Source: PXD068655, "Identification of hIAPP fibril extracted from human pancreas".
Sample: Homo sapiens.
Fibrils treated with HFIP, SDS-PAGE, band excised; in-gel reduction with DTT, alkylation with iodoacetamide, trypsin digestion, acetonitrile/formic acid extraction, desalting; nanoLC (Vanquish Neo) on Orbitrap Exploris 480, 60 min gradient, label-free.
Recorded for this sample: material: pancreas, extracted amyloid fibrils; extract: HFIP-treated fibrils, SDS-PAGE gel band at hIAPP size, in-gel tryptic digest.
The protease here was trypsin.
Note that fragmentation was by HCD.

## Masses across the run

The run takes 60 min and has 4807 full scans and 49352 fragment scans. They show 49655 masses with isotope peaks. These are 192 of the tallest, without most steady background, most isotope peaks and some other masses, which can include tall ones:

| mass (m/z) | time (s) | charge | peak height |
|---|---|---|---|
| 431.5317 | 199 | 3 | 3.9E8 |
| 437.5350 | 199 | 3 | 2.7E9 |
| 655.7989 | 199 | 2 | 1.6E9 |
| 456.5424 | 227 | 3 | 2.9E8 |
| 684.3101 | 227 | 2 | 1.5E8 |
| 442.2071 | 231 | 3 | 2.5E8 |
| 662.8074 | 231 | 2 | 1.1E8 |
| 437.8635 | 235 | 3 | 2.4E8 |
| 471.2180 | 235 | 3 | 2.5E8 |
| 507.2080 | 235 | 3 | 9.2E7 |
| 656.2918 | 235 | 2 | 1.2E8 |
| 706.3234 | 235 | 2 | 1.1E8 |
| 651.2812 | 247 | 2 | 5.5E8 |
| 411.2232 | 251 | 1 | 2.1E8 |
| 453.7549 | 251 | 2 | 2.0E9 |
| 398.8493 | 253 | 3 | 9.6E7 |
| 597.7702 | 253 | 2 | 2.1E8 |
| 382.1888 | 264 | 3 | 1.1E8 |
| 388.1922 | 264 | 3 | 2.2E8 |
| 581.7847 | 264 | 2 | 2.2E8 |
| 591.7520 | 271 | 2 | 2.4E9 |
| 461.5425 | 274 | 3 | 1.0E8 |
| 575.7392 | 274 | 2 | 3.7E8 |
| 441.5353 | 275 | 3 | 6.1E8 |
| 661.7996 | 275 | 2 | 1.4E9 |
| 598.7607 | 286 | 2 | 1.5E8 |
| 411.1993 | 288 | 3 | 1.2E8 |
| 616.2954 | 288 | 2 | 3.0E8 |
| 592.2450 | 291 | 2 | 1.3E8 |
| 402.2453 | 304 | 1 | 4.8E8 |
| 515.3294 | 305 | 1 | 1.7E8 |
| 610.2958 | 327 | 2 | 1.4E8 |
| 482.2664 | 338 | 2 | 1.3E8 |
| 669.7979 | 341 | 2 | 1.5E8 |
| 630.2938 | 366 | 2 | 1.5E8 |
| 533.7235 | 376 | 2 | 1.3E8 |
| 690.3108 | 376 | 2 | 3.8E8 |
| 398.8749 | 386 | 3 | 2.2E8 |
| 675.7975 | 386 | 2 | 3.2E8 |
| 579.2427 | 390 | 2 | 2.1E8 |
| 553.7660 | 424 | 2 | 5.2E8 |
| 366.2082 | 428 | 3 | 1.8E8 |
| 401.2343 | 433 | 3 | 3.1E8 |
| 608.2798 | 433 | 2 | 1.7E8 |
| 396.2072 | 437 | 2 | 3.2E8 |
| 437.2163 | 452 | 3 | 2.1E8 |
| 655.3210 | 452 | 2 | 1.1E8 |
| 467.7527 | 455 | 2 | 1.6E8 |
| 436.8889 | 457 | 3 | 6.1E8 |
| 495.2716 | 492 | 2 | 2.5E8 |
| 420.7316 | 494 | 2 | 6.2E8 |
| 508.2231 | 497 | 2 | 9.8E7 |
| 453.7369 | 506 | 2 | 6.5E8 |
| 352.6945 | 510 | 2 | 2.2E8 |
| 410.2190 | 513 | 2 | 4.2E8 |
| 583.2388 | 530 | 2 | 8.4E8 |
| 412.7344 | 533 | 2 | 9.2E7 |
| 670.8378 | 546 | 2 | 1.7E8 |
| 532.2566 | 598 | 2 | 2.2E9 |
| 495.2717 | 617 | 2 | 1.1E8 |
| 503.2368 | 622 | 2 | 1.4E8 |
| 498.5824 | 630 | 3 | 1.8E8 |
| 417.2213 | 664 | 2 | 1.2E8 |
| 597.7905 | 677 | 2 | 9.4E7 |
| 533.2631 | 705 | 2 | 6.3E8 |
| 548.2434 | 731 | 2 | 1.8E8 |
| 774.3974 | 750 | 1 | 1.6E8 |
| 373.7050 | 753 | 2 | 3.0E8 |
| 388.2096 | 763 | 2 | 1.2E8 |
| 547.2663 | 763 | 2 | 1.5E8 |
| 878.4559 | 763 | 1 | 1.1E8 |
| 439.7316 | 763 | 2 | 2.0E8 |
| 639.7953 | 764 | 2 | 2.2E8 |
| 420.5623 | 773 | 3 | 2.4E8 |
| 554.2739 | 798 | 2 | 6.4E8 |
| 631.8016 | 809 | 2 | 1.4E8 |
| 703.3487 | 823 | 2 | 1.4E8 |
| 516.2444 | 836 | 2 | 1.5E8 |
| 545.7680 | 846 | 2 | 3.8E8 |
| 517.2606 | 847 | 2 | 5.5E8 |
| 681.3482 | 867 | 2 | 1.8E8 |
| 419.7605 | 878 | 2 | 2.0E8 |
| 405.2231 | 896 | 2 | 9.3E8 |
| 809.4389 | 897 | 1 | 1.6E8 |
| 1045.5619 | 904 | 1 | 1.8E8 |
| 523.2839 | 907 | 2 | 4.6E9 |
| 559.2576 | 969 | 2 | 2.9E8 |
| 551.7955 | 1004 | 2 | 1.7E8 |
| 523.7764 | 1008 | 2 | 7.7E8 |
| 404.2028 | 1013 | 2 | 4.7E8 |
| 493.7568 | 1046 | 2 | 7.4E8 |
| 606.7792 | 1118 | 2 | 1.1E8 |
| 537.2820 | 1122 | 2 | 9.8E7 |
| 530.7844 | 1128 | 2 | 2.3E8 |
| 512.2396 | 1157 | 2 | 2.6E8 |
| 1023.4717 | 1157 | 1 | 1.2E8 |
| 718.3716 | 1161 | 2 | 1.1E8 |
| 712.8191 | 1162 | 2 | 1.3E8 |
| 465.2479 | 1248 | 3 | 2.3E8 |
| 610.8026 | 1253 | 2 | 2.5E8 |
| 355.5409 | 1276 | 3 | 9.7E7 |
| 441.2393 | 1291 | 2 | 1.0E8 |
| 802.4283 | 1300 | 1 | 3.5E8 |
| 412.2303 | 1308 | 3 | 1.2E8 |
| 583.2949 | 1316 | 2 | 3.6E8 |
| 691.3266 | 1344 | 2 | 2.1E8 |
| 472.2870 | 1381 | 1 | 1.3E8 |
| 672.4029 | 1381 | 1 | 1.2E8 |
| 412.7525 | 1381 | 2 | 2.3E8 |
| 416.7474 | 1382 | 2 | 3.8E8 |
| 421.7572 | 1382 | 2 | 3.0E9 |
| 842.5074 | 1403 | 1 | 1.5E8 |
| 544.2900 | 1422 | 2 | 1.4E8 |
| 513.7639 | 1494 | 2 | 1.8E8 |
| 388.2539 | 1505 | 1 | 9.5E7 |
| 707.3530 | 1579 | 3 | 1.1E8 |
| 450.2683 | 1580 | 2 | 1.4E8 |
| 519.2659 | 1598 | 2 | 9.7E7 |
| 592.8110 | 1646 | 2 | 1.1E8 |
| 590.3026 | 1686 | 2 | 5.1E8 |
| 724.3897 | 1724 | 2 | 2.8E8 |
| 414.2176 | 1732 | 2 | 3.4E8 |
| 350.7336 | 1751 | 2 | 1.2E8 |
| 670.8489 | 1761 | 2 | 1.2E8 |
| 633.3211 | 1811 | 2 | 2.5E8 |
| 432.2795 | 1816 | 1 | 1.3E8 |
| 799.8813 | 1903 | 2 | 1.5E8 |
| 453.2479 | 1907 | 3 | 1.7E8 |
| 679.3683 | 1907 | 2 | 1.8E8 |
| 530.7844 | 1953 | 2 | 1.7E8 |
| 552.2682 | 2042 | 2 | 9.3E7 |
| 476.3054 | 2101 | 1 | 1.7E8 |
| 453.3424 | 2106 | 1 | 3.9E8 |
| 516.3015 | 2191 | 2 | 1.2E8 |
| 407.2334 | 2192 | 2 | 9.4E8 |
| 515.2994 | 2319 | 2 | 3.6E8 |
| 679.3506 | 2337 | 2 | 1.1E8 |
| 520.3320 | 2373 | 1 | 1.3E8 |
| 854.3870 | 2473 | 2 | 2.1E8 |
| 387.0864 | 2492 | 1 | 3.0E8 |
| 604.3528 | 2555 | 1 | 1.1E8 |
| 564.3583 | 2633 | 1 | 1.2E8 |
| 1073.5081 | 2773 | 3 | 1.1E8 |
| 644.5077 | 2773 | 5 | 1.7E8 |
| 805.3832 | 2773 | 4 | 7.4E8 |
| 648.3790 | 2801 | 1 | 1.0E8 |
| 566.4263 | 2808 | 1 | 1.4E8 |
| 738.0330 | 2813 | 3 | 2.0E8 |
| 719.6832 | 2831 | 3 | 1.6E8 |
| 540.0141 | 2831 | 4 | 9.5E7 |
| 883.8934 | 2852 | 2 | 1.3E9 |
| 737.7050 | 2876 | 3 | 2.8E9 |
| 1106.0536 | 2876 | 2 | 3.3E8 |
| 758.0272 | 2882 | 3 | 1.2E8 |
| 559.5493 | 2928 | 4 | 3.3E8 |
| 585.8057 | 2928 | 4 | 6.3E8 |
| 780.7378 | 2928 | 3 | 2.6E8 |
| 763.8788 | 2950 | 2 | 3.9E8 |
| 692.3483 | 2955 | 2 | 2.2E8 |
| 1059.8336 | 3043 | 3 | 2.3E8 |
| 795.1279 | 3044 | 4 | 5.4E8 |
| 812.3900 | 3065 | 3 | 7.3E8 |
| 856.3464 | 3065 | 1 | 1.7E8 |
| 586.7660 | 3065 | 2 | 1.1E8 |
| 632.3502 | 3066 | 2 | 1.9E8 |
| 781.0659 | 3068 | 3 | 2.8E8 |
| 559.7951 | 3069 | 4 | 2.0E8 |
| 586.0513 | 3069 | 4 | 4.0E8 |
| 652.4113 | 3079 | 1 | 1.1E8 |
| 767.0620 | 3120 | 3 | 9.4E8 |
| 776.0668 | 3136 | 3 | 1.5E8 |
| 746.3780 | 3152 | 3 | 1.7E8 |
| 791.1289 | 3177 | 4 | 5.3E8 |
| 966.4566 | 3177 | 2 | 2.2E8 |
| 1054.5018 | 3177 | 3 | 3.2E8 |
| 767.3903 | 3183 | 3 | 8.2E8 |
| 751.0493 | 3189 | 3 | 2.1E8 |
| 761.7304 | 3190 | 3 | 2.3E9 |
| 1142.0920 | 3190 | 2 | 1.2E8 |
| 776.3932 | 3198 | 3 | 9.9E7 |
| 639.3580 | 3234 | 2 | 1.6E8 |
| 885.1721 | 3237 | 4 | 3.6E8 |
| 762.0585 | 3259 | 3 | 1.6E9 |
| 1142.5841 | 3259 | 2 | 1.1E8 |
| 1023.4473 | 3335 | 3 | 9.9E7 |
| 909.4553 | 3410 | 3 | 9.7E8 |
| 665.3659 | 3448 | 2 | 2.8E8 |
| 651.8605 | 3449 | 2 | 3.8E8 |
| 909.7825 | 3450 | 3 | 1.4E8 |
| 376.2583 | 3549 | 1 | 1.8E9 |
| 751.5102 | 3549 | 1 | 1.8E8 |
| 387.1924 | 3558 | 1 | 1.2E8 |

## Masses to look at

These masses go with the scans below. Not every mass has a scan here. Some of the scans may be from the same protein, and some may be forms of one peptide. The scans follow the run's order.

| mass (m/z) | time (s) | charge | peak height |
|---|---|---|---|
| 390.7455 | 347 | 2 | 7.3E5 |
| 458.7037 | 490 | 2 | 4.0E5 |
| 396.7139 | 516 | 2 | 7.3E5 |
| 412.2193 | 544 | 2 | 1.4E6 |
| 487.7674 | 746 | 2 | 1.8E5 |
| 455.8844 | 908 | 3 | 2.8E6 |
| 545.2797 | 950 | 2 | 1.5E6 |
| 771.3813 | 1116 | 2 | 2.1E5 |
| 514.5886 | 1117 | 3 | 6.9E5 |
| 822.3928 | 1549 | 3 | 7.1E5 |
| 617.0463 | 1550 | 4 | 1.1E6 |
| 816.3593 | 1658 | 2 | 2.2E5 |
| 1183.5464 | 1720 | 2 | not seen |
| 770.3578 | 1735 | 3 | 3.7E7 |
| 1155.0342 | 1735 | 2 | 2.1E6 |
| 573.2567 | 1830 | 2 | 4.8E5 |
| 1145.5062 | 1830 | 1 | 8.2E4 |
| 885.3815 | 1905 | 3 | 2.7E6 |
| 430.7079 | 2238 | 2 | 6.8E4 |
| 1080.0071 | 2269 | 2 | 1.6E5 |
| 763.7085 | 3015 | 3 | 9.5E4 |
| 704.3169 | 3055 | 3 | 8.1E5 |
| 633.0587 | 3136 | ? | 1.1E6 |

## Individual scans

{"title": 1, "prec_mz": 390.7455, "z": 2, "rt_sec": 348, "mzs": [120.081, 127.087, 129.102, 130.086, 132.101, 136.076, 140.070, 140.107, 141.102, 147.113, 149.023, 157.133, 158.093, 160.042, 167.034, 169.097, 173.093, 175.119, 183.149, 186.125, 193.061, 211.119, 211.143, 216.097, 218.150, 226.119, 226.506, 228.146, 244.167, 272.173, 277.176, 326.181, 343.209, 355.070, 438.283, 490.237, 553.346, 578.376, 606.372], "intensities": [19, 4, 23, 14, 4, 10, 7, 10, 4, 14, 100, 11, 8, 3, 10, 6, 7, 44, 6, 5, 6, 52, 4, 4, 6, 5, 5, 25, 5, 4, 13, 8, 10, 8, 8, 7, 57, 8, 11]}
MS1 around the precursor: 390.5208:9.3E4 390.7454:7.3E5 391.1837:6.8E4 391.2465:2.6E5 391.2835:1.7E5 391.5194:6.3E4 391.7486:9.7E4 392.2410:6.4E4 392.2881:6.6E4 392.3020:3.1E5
Labelled peaks: {"175.119": "y1", "272.173": "y2", "343.209": "y3", "553.346": "y5", "277.176": "y5++", "228.146": "b2", "438.283": "b4", "606.372": "b6", "158.093": "y1-NH3", "326.181": "y3-NH3", "211.119": "b2-NH3", "578.376": "a6", "141.102": "int PA-CO", "169.097": "int PA", "183.149": "int LP-CO", "211.143": "int LP"}
Ranking:
* ARLPAPR 85%

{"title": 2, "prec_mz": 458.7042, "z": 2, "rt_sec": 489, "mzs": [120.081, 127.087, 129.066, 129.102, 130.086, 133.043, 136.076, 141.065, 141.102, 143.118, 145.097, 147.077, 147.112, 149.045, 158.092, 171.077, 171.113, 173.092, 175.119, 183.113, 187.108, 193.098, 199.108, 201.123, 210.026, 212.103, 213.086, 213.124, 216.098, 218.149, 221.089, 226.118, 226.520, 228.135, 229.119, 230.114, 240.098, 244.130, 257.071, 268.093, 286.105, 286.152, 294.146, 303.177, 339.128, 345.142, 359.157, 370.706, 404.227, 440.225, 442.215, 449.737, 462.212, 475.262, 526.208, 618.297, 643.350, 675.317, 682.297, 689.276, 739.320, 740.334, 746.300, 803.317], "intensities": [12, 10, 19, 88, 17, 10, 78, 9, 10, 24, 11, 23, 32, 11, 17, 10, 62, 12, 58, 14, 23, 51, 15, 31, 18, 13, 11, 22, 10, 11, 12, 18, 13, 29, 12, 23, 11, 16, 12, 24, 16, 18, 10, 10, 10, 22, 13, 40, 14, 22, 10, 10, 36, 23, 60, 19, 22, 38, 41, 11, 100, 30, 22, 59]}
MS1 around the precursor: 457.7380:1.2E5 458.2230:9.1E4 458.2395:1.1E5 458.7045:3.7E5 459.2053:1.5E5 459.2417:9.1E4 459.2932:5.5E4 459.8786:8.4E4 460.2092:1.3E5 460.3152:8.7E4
Labelled peaks: {"175.119": "y1", "526.208": "y4", "689.276": "y5", "345.142": "y5++", "746.300": "y6", "803.317": "y7", "171.113": "b2", "228.135": "b3", "158.092": "y1-NH3", "462.212": "y4-CH4SO", "682.297": "y6-CH4SO", "739.320": "y7-CH4SO", "143.118": "a2", "136.076": "imm(Y)"}
Ranking:
* LGGYGM[Oxidation]M[Oxidation]R 99%

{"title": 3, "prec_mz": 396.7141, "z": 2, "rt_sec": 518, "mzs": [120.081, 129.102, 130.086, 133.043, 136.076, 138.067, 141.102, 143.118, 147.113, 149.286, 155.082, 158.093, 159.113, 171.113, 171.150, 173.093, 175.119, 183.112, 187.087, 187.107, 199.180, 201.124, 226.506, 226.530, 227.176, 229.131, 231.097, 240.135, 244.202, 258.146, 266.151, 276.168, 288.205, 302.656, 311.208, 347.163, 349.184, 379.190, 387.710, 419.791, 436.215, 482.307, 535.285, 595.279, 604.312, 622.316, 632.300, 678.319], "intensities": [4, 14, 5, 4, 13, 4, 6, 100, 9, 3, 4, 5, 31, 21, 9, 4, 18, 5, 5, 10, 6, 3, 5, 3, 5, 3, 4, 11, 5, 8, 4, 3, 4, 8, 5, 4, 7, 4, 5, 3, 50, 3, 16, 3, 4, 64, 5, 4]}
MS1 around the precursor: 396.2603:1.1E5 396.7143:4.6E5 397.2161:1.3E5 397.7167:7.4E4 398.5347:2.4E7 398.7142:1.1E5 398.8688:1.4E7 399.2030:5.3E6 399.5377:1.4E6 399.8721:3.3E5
Labelled peaks: {"175.119": "y1", "349.184": "y3", "436.215": "y4", "535.285": "y5", "622.316": "y6", "171.113": "b2", "258.146": "b3", "158.093": "y1-NH3", "604.312": "y6-H2O", "302.656": "y6-H2O++", "240.135": "b3-H2O", "143.118": "a2", "387.710": "precursor-H2O++", "159.113": "int SV-CO", "183.112": "int LS-H2O", "187.107": "int SV", "201.124": "int LS"}
Ranking:
* GLSVSSSR 99%

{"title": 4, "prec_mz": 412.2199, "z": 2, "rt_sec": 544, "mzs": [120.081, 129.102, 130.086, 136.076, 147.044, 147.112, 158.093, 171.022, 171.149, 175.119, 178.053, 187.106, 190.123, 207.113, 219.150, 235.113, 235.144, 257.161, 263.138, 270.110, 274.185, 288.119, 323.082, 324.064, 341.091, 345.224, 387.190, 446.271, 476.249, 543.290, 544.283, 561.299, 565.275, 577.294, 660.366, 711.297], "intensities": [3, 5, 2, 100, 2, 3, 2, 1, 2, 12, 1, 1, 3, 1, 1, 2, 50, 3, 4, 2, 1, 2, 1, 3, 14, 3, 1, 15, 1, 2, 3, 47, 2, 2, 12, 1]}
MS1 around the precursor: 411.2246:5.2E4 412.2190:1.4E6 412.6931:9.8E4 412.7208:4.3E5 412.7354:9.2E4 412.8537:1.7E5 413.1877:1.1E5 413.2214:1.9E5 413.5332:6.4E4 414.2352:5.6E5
Labelled peaks: {"175.119": "y1", "274.185": "y2", "345.224": "y3", "446.271": "y4", "561.299": "y5", "660.366": "y6", "263.138": "b2", "158.093": "y1-NH3", "257.161": "y2-NH3", "543.290": "y5-H2O", "235.144": "a2", "270.110": "int DTA-H2O", "288.119": "int DTA", "136.076": "imm(Y)"}
Ranking:
* YVDTAVR 99%

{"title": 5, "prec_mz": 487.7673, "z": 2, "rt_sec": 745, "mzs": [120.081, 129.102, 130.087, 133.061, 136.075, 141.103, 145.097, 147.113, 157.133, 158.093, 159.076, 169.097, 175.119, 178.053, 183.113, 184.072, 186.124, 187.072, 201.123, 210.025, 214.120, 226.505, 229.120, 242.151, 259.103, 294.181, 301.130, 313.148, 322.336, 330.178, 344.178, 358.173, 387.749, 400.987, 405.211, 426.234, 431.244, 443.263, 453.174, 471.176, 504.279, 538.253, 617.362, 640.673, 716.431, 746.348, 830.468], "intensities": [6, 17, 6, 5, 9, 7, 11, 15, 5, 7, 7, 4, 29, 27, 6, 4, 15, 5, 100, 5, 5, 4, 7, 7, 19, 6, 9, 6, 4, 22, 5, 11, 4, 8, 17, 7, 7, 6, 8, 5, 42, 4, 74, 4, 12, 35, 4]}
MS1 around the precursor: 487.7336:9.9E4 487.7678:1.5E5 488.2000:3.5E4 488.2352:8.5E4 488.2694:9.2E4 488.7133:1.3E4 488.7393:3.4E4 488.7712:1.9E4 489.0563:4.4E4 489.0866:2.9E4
Labelled peaks: {"175.119": "y1", "405.211": "y3", "504.279": "y4", "617.362": "y5", "716.431": "y6", "830.468": "y7", "259.103": "b3", "358.173": "b4", "158.093": "y1-NH3", "330.178": "a4"}
Ranking:
* GSNVIVTER 99%

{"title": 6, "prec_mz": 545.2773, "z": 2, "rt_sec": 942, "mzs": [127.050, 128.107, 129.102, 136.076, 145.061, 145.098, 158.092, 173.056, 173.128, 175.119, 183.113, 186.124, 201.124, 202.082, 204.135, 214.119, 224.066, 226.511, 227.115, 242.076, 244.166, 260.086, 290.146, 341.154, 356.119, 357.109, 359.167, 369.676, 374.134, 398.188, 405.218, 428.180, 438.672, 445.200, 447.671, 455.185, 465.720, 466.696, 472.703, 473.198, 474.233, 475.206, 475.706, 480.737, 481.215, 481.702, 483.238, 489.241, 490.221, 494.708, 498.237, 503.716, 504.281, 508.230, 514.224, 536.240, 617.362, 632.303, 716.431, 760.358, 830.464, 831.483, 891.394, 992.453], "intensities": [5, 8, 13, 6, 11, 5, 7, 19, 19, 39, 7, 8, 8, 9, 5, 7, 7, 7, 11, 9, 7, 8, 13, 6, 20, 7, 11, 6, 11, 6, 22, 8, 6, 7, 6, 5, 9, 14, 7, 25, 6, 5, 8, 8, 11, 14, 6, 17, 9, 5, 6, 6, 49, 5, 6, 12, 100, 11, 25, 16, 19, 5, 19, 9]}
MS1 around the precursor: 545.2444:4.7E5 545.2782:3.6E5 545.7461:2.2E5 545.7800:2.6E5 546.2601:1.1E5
Against scan 5, the neutral mass is about 115.02 Da heavier. Shared peaks include that scan's y1, y4, y5, y6 and y7. Shifted by that mass: that scan's b4 to 473.198 (b5 here).
Labelled peaks: {"175.119": "y1", "504.281": "y4", "617.362": "y5", "716.431": "y6", "830.464": "y7", "173.056": "b2", "260.086": "b3", "374.134": "b4", "473.198": "b5", "158.092": "y1-NH3", "242.076": "b3-H2O", "356.119": "b4-H2O", "357.109": "b4-NH3", "455.185": "b5-H2O", "145.061": "a2", "173.128": "int VT-CO", "183.113": "int VT-H2O", "186.124": "int NV-CO", "201.124": "int VT", "202.082": "int SN", "214.119": "int NV"}
Ranking:
* DGSNVIVTER 99%

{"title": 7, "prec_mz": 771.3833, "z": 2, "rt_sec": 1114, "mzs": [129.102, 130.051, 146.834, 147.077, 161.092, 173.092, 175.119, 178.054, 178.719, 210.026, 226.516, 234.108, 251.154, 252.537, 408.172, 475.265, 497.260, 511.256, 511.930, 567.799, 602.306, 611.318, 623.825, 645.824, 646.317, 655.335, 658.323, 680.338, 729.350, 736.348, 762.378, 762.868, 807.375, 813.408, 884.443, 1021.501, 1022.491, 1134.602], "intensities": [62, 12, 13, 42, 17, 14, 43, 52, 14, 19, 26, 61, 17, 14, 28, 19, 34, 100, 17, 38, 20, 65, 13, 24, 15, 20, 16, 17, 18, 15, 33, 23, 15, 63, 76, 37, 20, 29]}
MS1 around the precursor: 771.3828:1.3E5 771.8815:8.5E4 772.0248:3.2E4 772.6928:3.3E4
Labelled peaks: {"147.077": "y1", "234.108": "y2", "408.172": "y4", "658.323": "y6", "729.350": "y7", "813.408": "b7", "884.443": "b8", "1021.501": "b9", "511.256": "b9++", "1134.602": "b10", "567.799": "b10++", "611.318": "b11++", "130.051": "y1-NH3", "602.306": "b11-H2O++", "645.824": "b12-H2O++", "646.317": "b12-NH3++", "762.378": "precursor-H2O++", "762.868": "precursor-NH3++"}
Ranking:
* RLLEGEDAHLSSSQ 99%

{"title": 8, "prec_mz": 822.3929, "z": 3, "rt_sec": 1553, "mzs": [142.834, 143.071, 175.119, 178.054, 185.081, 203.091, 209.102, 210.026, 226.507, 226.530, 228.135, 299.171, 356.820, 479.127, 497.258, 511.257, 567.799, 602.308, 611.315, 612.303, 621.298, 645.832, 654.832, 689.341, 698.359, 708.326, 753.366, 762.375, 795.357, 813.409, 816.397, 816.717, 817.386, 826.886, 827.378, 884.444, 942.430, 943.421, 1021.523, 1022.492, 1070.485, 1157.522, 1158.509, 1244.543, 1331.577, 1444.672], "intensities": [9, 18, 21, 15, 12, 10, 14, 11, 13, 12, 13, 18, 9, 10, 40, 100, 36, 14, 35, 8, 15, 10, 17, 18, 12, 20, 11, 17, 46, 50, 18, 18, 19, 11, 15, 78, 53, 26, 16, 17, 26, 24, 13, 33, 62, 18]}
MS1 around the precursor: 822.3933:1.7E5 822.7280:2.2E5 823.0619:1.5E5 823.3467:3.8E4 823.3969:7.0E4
Relative to scan 7, this peptide measures about 923.40 Da heavier. Shared peaks include scan 7's b7, b8, b9++, b10++ and b11++. Shifted by that mass: scan 7's y1 to 1070.485 (y10 here), y2 to 1157.522 (y11 here), y4 to 1331.577 (y13 here).
Labelled peaks: {"175.119": "y1", "621.298": "y6", "708.326": "y7", "795.357": "y8", "942.430": "y9", "1070.485": "y10", "1157.522": "y11", "1244.543": "y12", "1331.577": "y13", "1444.672": "y14", "826.886": "y16++", "813.409": "b7", "884.444": "b8", "511.257": "b9++", "567.799": "b10++", "611.315": "b11++", "654.832": "b12++", "762.375": "b14++", "602.308": "b11-H2O++", "645.832": "b12-H2O++", "689.341": "b13-H2O++", "753.366": "b14-H2O++", "816.397": "precursor-H2O+++", "816.717": "precursor-NH3+++", "209.102": "int AH"}
Ranking:
* RLLEGEDAHLSSSQFSSGSQSSR 99%

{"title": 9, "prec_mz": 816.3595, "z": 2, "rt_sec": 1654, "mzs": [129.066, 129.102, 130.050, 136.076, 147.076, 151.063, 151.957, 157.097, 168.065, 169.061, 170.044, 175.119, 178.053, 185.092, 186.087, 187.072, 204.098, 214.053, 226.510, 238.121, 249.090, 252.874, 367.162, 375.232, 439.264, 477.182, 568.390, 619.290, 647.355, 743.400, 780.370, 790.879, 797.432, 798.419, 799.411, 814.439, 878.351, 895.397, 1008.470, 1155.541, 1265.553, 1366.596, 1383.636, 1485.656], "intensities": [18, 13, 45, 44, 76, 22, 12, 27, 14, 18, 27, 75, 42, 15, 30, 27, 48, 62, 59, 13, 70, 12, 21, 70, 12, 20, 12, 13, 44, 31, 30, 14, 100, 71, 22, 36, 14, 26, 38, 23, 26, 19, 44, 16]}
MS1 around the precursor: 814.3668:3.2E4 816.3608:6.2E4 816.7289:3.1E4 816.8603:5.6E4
Labelled peaks: {"147.076": "y1", "204.098": "y2", "367.162": "y3", "780.370": "y6", "895.397": "y7", "1155.541": "y9", "1383.636": "y11", "249.090": "b2", "477.182": "b4", "1008.470": "b8", "1265.553": "b10", "1485.656": "b12", "129.066": "y1-H2O", "130.050": "y1-NH3", "186.087": "y2-H2O", "187.072": "y2-NH3", "878.351": "y7-NH3", "1366.596": "y11-NH3", "185.092": "b2-CH4SO", "136.076": "imm(Y)"}
Ranking:
* TM[Oxidation]NNFLDREQYGQ 99%

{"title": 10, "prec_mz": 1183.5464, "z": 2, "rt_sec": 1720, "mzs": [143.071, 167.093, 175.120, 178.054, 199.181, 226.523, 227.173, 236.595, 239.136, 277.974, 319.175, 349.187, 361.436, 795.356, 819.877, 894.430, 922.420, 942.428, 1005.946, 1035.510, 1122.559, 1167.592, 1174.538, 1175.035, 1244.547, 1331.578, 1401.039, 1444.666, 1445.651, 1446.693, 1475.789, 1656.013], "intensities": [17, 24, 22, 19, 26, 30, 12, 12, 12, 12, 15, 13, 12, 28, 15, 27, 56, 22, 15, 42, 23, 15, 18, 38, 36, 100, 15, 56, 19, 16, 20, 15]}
Labelled peaks: no ion series assigned
Ranking: unknown

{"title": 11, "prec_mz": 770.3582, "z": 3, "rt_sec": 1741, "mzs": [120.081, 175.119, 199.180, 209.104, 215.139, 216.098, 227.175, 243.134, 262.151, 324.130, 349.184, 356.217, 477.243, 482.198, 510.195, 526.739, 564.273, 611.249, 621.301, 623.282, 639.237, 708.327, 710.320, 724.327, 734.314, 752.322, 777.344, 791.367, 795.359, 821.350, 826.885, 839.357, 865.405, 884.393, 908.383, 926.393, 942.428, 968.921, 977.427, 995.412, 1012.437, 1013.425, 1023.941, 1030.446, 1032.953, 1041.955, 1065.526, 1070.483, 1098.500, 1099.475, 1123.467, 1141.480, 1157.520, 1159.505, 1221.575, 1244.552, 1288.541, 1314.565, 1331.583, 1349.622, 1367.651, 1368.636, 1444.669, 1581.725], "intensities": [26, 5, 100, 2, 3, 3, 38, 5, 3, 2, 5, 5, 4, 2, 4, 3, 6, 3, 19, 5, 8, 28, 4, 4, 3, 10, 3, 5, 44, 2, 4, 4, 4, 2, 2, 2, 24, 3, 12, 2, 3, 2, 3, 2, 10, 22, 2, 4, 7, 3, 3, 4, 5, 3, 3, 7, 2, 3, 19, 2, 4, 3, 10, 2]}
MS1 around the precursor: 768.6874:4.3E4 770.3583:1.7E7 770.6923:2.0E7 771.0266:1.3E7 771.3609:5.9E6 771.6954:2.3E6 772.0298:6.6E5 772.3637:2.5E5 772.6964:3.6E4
Against scan 8, this peptide measures about 156.10 Da lighter. The peaks in common include that scan's y8, y9, y10, y11, y12, y13, y14 and y16++.
Labelled peaks: {"175.119": "y1", "262.151": "y2", "349.184": "y3", "477.243": "y4", "564.273": "y5", "621.301": "y6", "708.327": "y7", "795.359": "y8", "942.428": "y9", "1070.483": "y10", "1157.520": "y11", "1244.552": "y12", "1331.583": "y13", "1444.669": "y14", "1581.725": "y15", "791.367": "y15++", "826.885": "y16++", "884.393": "y17++", "977.427": "y19++", "1041.955": "y20++", "1098.500": "y21++", "227.175": "b2", "356.217": "b3", "865.405": "b8", "1065.526": "b10", "1367.651": "b13", "777.344": "y8-H2O", "526.739": "y10-H2O++", "1314.565": "y13-NH3", "968.921": "y19-NH3++", "1032.953": "y20-H2O++", "1221.575": "b12-H2O", "1349.622": "b13-H2O", "199.180": "a2", "209.104": "int AH", "215.139": "int LE-CO", "216.098": "int SQ", "243.134": "int LE", "324.130": "int DAH", "120.081": "imm(F)"}
Ranking:
* LLEGEDAHLSSSQFSSGSQSSR 99%

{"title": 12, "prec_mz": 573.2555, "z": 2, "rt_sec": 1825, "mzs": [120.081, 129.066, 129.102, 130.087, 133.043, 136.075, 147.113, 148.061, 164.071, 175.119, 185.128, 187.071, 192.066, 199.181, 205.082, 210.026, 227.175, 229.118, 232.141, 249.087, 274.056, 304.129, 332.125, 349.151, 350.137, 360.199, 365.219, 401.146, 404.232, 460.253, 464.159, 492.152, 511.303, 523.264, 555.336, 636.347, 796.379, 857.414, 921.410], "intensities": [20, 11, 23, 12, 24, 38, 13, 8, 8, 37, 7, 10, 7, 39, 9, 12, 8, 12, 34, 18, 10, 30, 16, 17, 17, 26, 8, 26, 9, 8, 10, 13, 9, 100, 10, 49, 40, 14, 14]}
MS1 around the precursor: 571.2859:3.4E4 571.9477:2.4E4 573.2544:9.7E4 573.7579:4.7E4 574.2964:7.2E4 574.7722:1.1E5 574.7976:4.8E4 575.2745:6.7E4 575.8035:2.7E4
Labelled peaks: {"175.119": "y1", "232.141": "y2", "360.199": "y3", "523.264": "y4", "636.347": "y5", "796.379": "y6", "192.066": "b1", "249.087": "b2", "350.137": "b3", "332.125": "b3-H2O", "492.152": "b4-H2O", "164.071": "a1", "349.151": "int YQG", "133.043": "imm(C(cam))", "136.075": "imm(Y)"}
Ranking:
* [Formyl]-YGTC[Carbamidomethyl]IYQGR 90%

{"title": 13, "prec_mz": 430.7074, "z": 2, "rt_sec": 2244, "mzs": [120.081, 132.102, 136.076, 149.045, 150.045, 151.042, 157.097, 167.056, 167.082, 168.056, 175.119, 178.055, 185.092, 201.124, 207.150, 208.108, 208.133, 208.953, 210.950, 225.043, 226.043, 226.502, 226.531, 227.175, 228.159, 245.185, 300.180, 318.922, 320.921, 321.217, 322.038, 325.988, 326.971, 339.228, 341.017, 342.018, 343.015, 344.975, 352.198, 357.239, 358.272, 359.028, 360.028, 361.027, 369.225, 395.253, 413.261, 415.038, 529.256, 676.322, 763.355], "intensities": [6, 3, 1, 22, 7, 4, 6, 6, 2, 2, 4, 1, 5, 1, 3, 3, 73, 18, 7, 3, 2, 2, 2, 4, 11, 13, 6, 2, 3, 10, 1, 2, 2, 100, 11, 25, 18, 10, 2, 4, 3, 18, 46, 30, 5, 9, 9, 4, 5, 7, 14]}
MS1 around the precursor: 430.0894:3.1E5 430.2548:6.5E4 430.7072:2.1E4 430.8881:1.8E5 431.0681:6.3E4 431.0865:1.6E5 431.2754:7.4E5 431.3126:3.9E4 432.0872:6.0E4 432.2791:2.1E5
Labelled peaks: {"175.119": "y1", "369.225": "y3", "529.256": "y4", "676.322": "y5", "763.355": "y6", "185.092": "b2", "352.198": "y3-NH3", "167.082": "b2-H2O", "157.097": "a2", "120.081": "imm(F)"}
Ranking:
* PSFC[Carbamidomethyl]PPR 85%

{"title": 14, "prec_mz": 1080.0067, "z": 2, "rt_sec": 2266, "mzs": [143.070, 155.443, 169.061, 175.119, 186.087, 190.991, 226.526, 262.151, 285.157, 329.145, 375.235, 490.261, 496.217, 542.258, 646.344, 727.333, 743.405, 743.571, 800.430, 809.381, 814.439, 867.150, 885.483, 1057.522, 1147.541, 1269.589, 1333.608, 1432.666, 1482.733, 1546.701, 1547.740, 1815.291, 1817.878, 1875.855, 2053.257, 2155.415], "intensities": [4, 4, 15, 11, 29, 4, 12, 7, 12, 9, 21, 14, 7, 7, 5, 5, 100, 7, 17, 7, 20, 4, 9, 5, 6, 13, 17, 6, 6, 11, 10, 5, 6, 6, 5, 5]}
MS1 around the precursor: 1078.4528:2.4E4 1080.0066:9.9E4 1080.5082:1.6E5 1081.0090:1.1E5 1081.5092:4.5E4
Labelled peaks: {"175.119": "y1", "262.151": "y2", "375.235": "y3", "490.261": "y4", "646.344": "y6", "743.405": "y7", "814.439": "y8", "885.483": "y9", "1147.541": "y11", "1333.608": "y12", "1432.666": "y13", "1546.701": "y14", "186.087": "b2", "285.157": "b3", "727.333": "b8", "169.061": "b2-NH3", "496.217": "b6-H2O", "809.381": "b9-NH3", "329.145": "int DVN"}
Ranking:
* GQVGGDVNVE[Carbamidomethyl]M[Oxidation]DAAPGVDLSR 55%
* GQVGGDVNVEM[Oxidation]D[Carbamidomethyl]AAPGVDLSR 15%

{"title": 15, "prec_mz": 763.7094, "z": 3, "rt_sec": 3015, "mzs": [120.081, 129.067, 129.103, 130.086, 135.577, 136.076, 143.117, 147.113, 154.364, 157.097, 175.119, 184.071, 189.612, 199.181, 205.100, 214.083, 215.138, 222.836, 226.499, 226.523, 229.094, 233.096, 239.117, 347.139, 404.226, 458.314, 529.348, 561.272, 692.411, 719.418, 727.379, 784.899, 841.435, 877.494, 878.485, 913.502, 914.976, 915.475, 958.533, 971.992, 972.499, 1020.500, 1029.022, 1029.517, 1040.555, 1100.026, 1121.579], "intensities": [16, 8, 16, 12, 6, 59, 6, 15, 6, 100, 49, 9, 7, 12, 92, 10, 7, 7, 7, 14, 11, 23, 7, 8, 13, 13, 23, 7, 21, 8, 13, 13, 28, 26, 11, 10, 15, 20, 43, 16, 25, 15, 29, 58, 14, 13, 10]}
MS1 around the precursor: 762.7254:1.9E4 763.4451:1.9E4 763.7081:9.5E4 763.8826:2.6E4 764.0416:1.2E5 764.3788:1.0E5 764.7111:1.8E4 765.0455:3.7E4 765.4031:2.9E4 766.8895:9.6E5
Labelled peaks: {"175.119": "y1", "458.314": "y4", "529.348": "y5", "692.411": "y6", "877.494": "y8", "1040.555": "y9", "727.379": "y12++", "784.899": "y13++", "841.435": "y14++", "914.976": "y15++", "971.992": "y16++", "1029.022": "y17++", "233.096": "b2", "347.139": "b3", "1020.500": "y17-NH3++", "205.100": "a2", "229.094": "int NN", "120.081": "imm(F)", "136.076": "imm(Y)", "915.475": "y15++ M+1", "972.499": "y16++ M+1", "1029.517": "y17++ M+1"}
Ranking:
* TMNNFLDREQYGQYALAVR 99%

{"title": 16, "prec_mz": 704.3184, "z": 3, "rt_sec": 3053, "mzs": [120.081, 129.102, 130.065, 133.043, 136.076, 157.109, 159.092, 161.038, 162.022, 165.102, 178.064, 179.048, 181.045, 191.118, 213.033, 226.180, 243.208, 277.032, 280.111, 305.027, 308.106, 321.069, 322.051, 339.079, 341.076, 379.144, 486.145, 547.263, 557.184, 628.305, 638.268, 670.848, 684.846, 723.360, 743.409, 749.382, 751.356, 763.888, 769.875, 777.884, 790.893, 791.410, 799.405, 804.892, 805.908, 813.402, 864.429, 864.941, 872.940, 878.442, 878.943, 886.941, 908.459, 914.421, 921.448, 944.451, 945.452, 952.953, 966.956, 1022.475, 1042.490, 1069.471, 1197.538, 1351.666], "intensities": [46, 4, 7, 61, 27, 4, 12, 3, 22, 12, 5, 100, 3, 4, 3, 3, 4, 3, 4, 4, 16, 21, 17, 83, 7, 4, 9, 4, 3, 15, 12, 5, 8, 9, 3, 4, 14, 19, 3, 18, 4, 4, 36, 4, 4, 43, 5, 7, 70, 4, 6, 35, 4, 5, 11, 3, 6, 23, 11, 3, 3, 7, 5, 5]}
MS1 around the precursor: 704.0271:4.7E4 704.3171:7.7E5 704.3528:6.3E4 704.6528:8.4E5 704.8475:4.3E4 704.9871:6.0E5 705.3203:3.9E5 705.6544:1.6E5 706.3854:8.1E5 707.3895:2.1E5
Labelled peaks: {"179.048": "y1", "339.079": "y2", "486.145": "y3", "557.184": "y4", "1069.471": "y8", "1197.538": "y9", "638.268": "b5", "751.356": "b6", "914.421": "b7", "1042.490": "b8", "628.305": "b10++", "684.846": "b11++", "777.884": "b12++", "813.402": "b13++", "886.941": "b14++", "966.956": "b15++", "161.038": "y1-H2O", "321.069": "y2-H2O", "1351.666": "b11-NH3", "804.892": "b13-NH3++", "723.360": "a6", "280.111": "int FC[Carbamidomethyl]-CO", "308.106": "int FC[Carbamidomethyl]", "379.144": "int AFC[Carbamidomethyl]", "120.081": "imm(F)", "133.043": "imm(C(cam))", "136.076": "imm(Y)", "159.092": "imm(W)"}
Ranking:
* RYGTC[Carbamidomethyl]IYQGRLWAFC[Carbamidomethyl]C[Carbamidomethyl] 99%

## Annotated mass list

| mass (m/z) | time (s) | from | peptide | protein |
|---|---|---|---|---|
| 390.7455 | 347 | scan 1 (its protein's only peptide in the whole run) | ARLPAPR | PANO1 (rests on one peptide) |
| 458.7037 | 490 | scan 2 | LGGYGM[Oxidation]M[Oxidation]R | MT-ND4 |
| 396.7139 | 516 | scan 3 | GLSVSSSR | KRT14 (or a close relative), a contaminant |
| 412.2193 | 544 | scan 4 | YVDTAVR | RPS3 |
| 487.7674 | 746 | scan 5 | GSNVIVTER | DSG1, a contaminant |
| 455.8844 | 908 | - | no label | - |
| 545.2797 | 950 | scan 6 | DGSNVIVTER | DSG1, a contaminant |
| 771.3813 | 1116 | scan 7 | RLLEGEDAHLSSSQ | KRT14 (or a close relative), a contaminant |
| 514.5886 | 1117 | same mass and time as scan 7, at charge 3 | RLLEGEDAHLSSSQ | KRT14 (or a close relative), a contaminant |
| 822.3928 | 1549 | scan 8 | RLLEGEDAHLSSSQFSSGSQSSR | KRT14 (or a close relative), a contaminant |
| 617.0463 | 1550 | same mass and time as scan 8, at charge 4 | RLLEGEDAHLSSSQFSSGSQSSR | KRT14 (or a close relative), a contaminant |
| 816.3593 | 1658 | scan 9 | TM[Oxidation]NNFLDREQYGQ | DSG1, a contaminant |
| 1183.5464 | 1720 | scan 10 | no label | - |
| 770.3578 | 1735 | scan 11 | LLEGEDAHLSSSQFSSGSQSSR | KRT14 (or a close relative), a contaminant |
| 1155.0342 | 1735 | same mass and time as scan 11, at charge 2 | LLEGEDAHLSSSQFSSGSQSSR | KRT14 (or a close relative), a contaminant |
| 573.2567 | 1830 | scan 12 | [Formyl]-YGTC[Carbamidomethyl]IYQGR | DEFA1 (or a close relative) |
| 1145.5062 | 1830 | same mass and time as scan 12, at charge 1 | [Formyl]-YGTC[Carbamidomethyl]IYQGR | DEFA1 (or a close relative) |
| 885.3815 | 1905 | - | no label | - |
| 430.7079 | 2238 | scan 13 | PSFC[Carbamidomethyl]PPR | KPRP (or a close relative), a contaminant |
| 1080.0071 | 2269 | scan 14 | GQVGGDVNVE[Carbamidomethyl]M[Oxidation]DAAPGVDLSR (uncertain) | KRT14 (or a close relative), a contaminant, if the peptide is right |
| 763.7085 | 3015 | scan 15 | TMNNFLDREQYGQYALAVR | DSG1, a contaminant |
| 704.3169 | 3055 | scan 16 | RYGTC[Carbamidomethyl]IYQGRLWAFC[Carbamidomethyl]C[Carbamidomethyl] | DEFA1 (or a close relative) |
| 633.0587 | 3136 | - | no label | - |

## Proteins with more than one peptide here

- Scans 3, 7, 8 and 11: 4 peptides of Keratin, type I cytoskeletal 14 (KRT14, P02533), a common contaminant. These scans cover residues 49-56 and 417-439 of its 472 residues. Scan 14 may belong here too.
- Scans 5, 6, 9 and 15: 4 peptides of Desmoglein-1 (DSG1, Q02413), a common contaminant. These scans cover residues 220-238 and 888-897 of its 1049 residues.
- Scans 12 and 16: 2 peptides of Neutrophil defensin 1 (DEFA1, P59665). These scans cover residues 79-94 of its 94 residues. Each could also come from a close relative.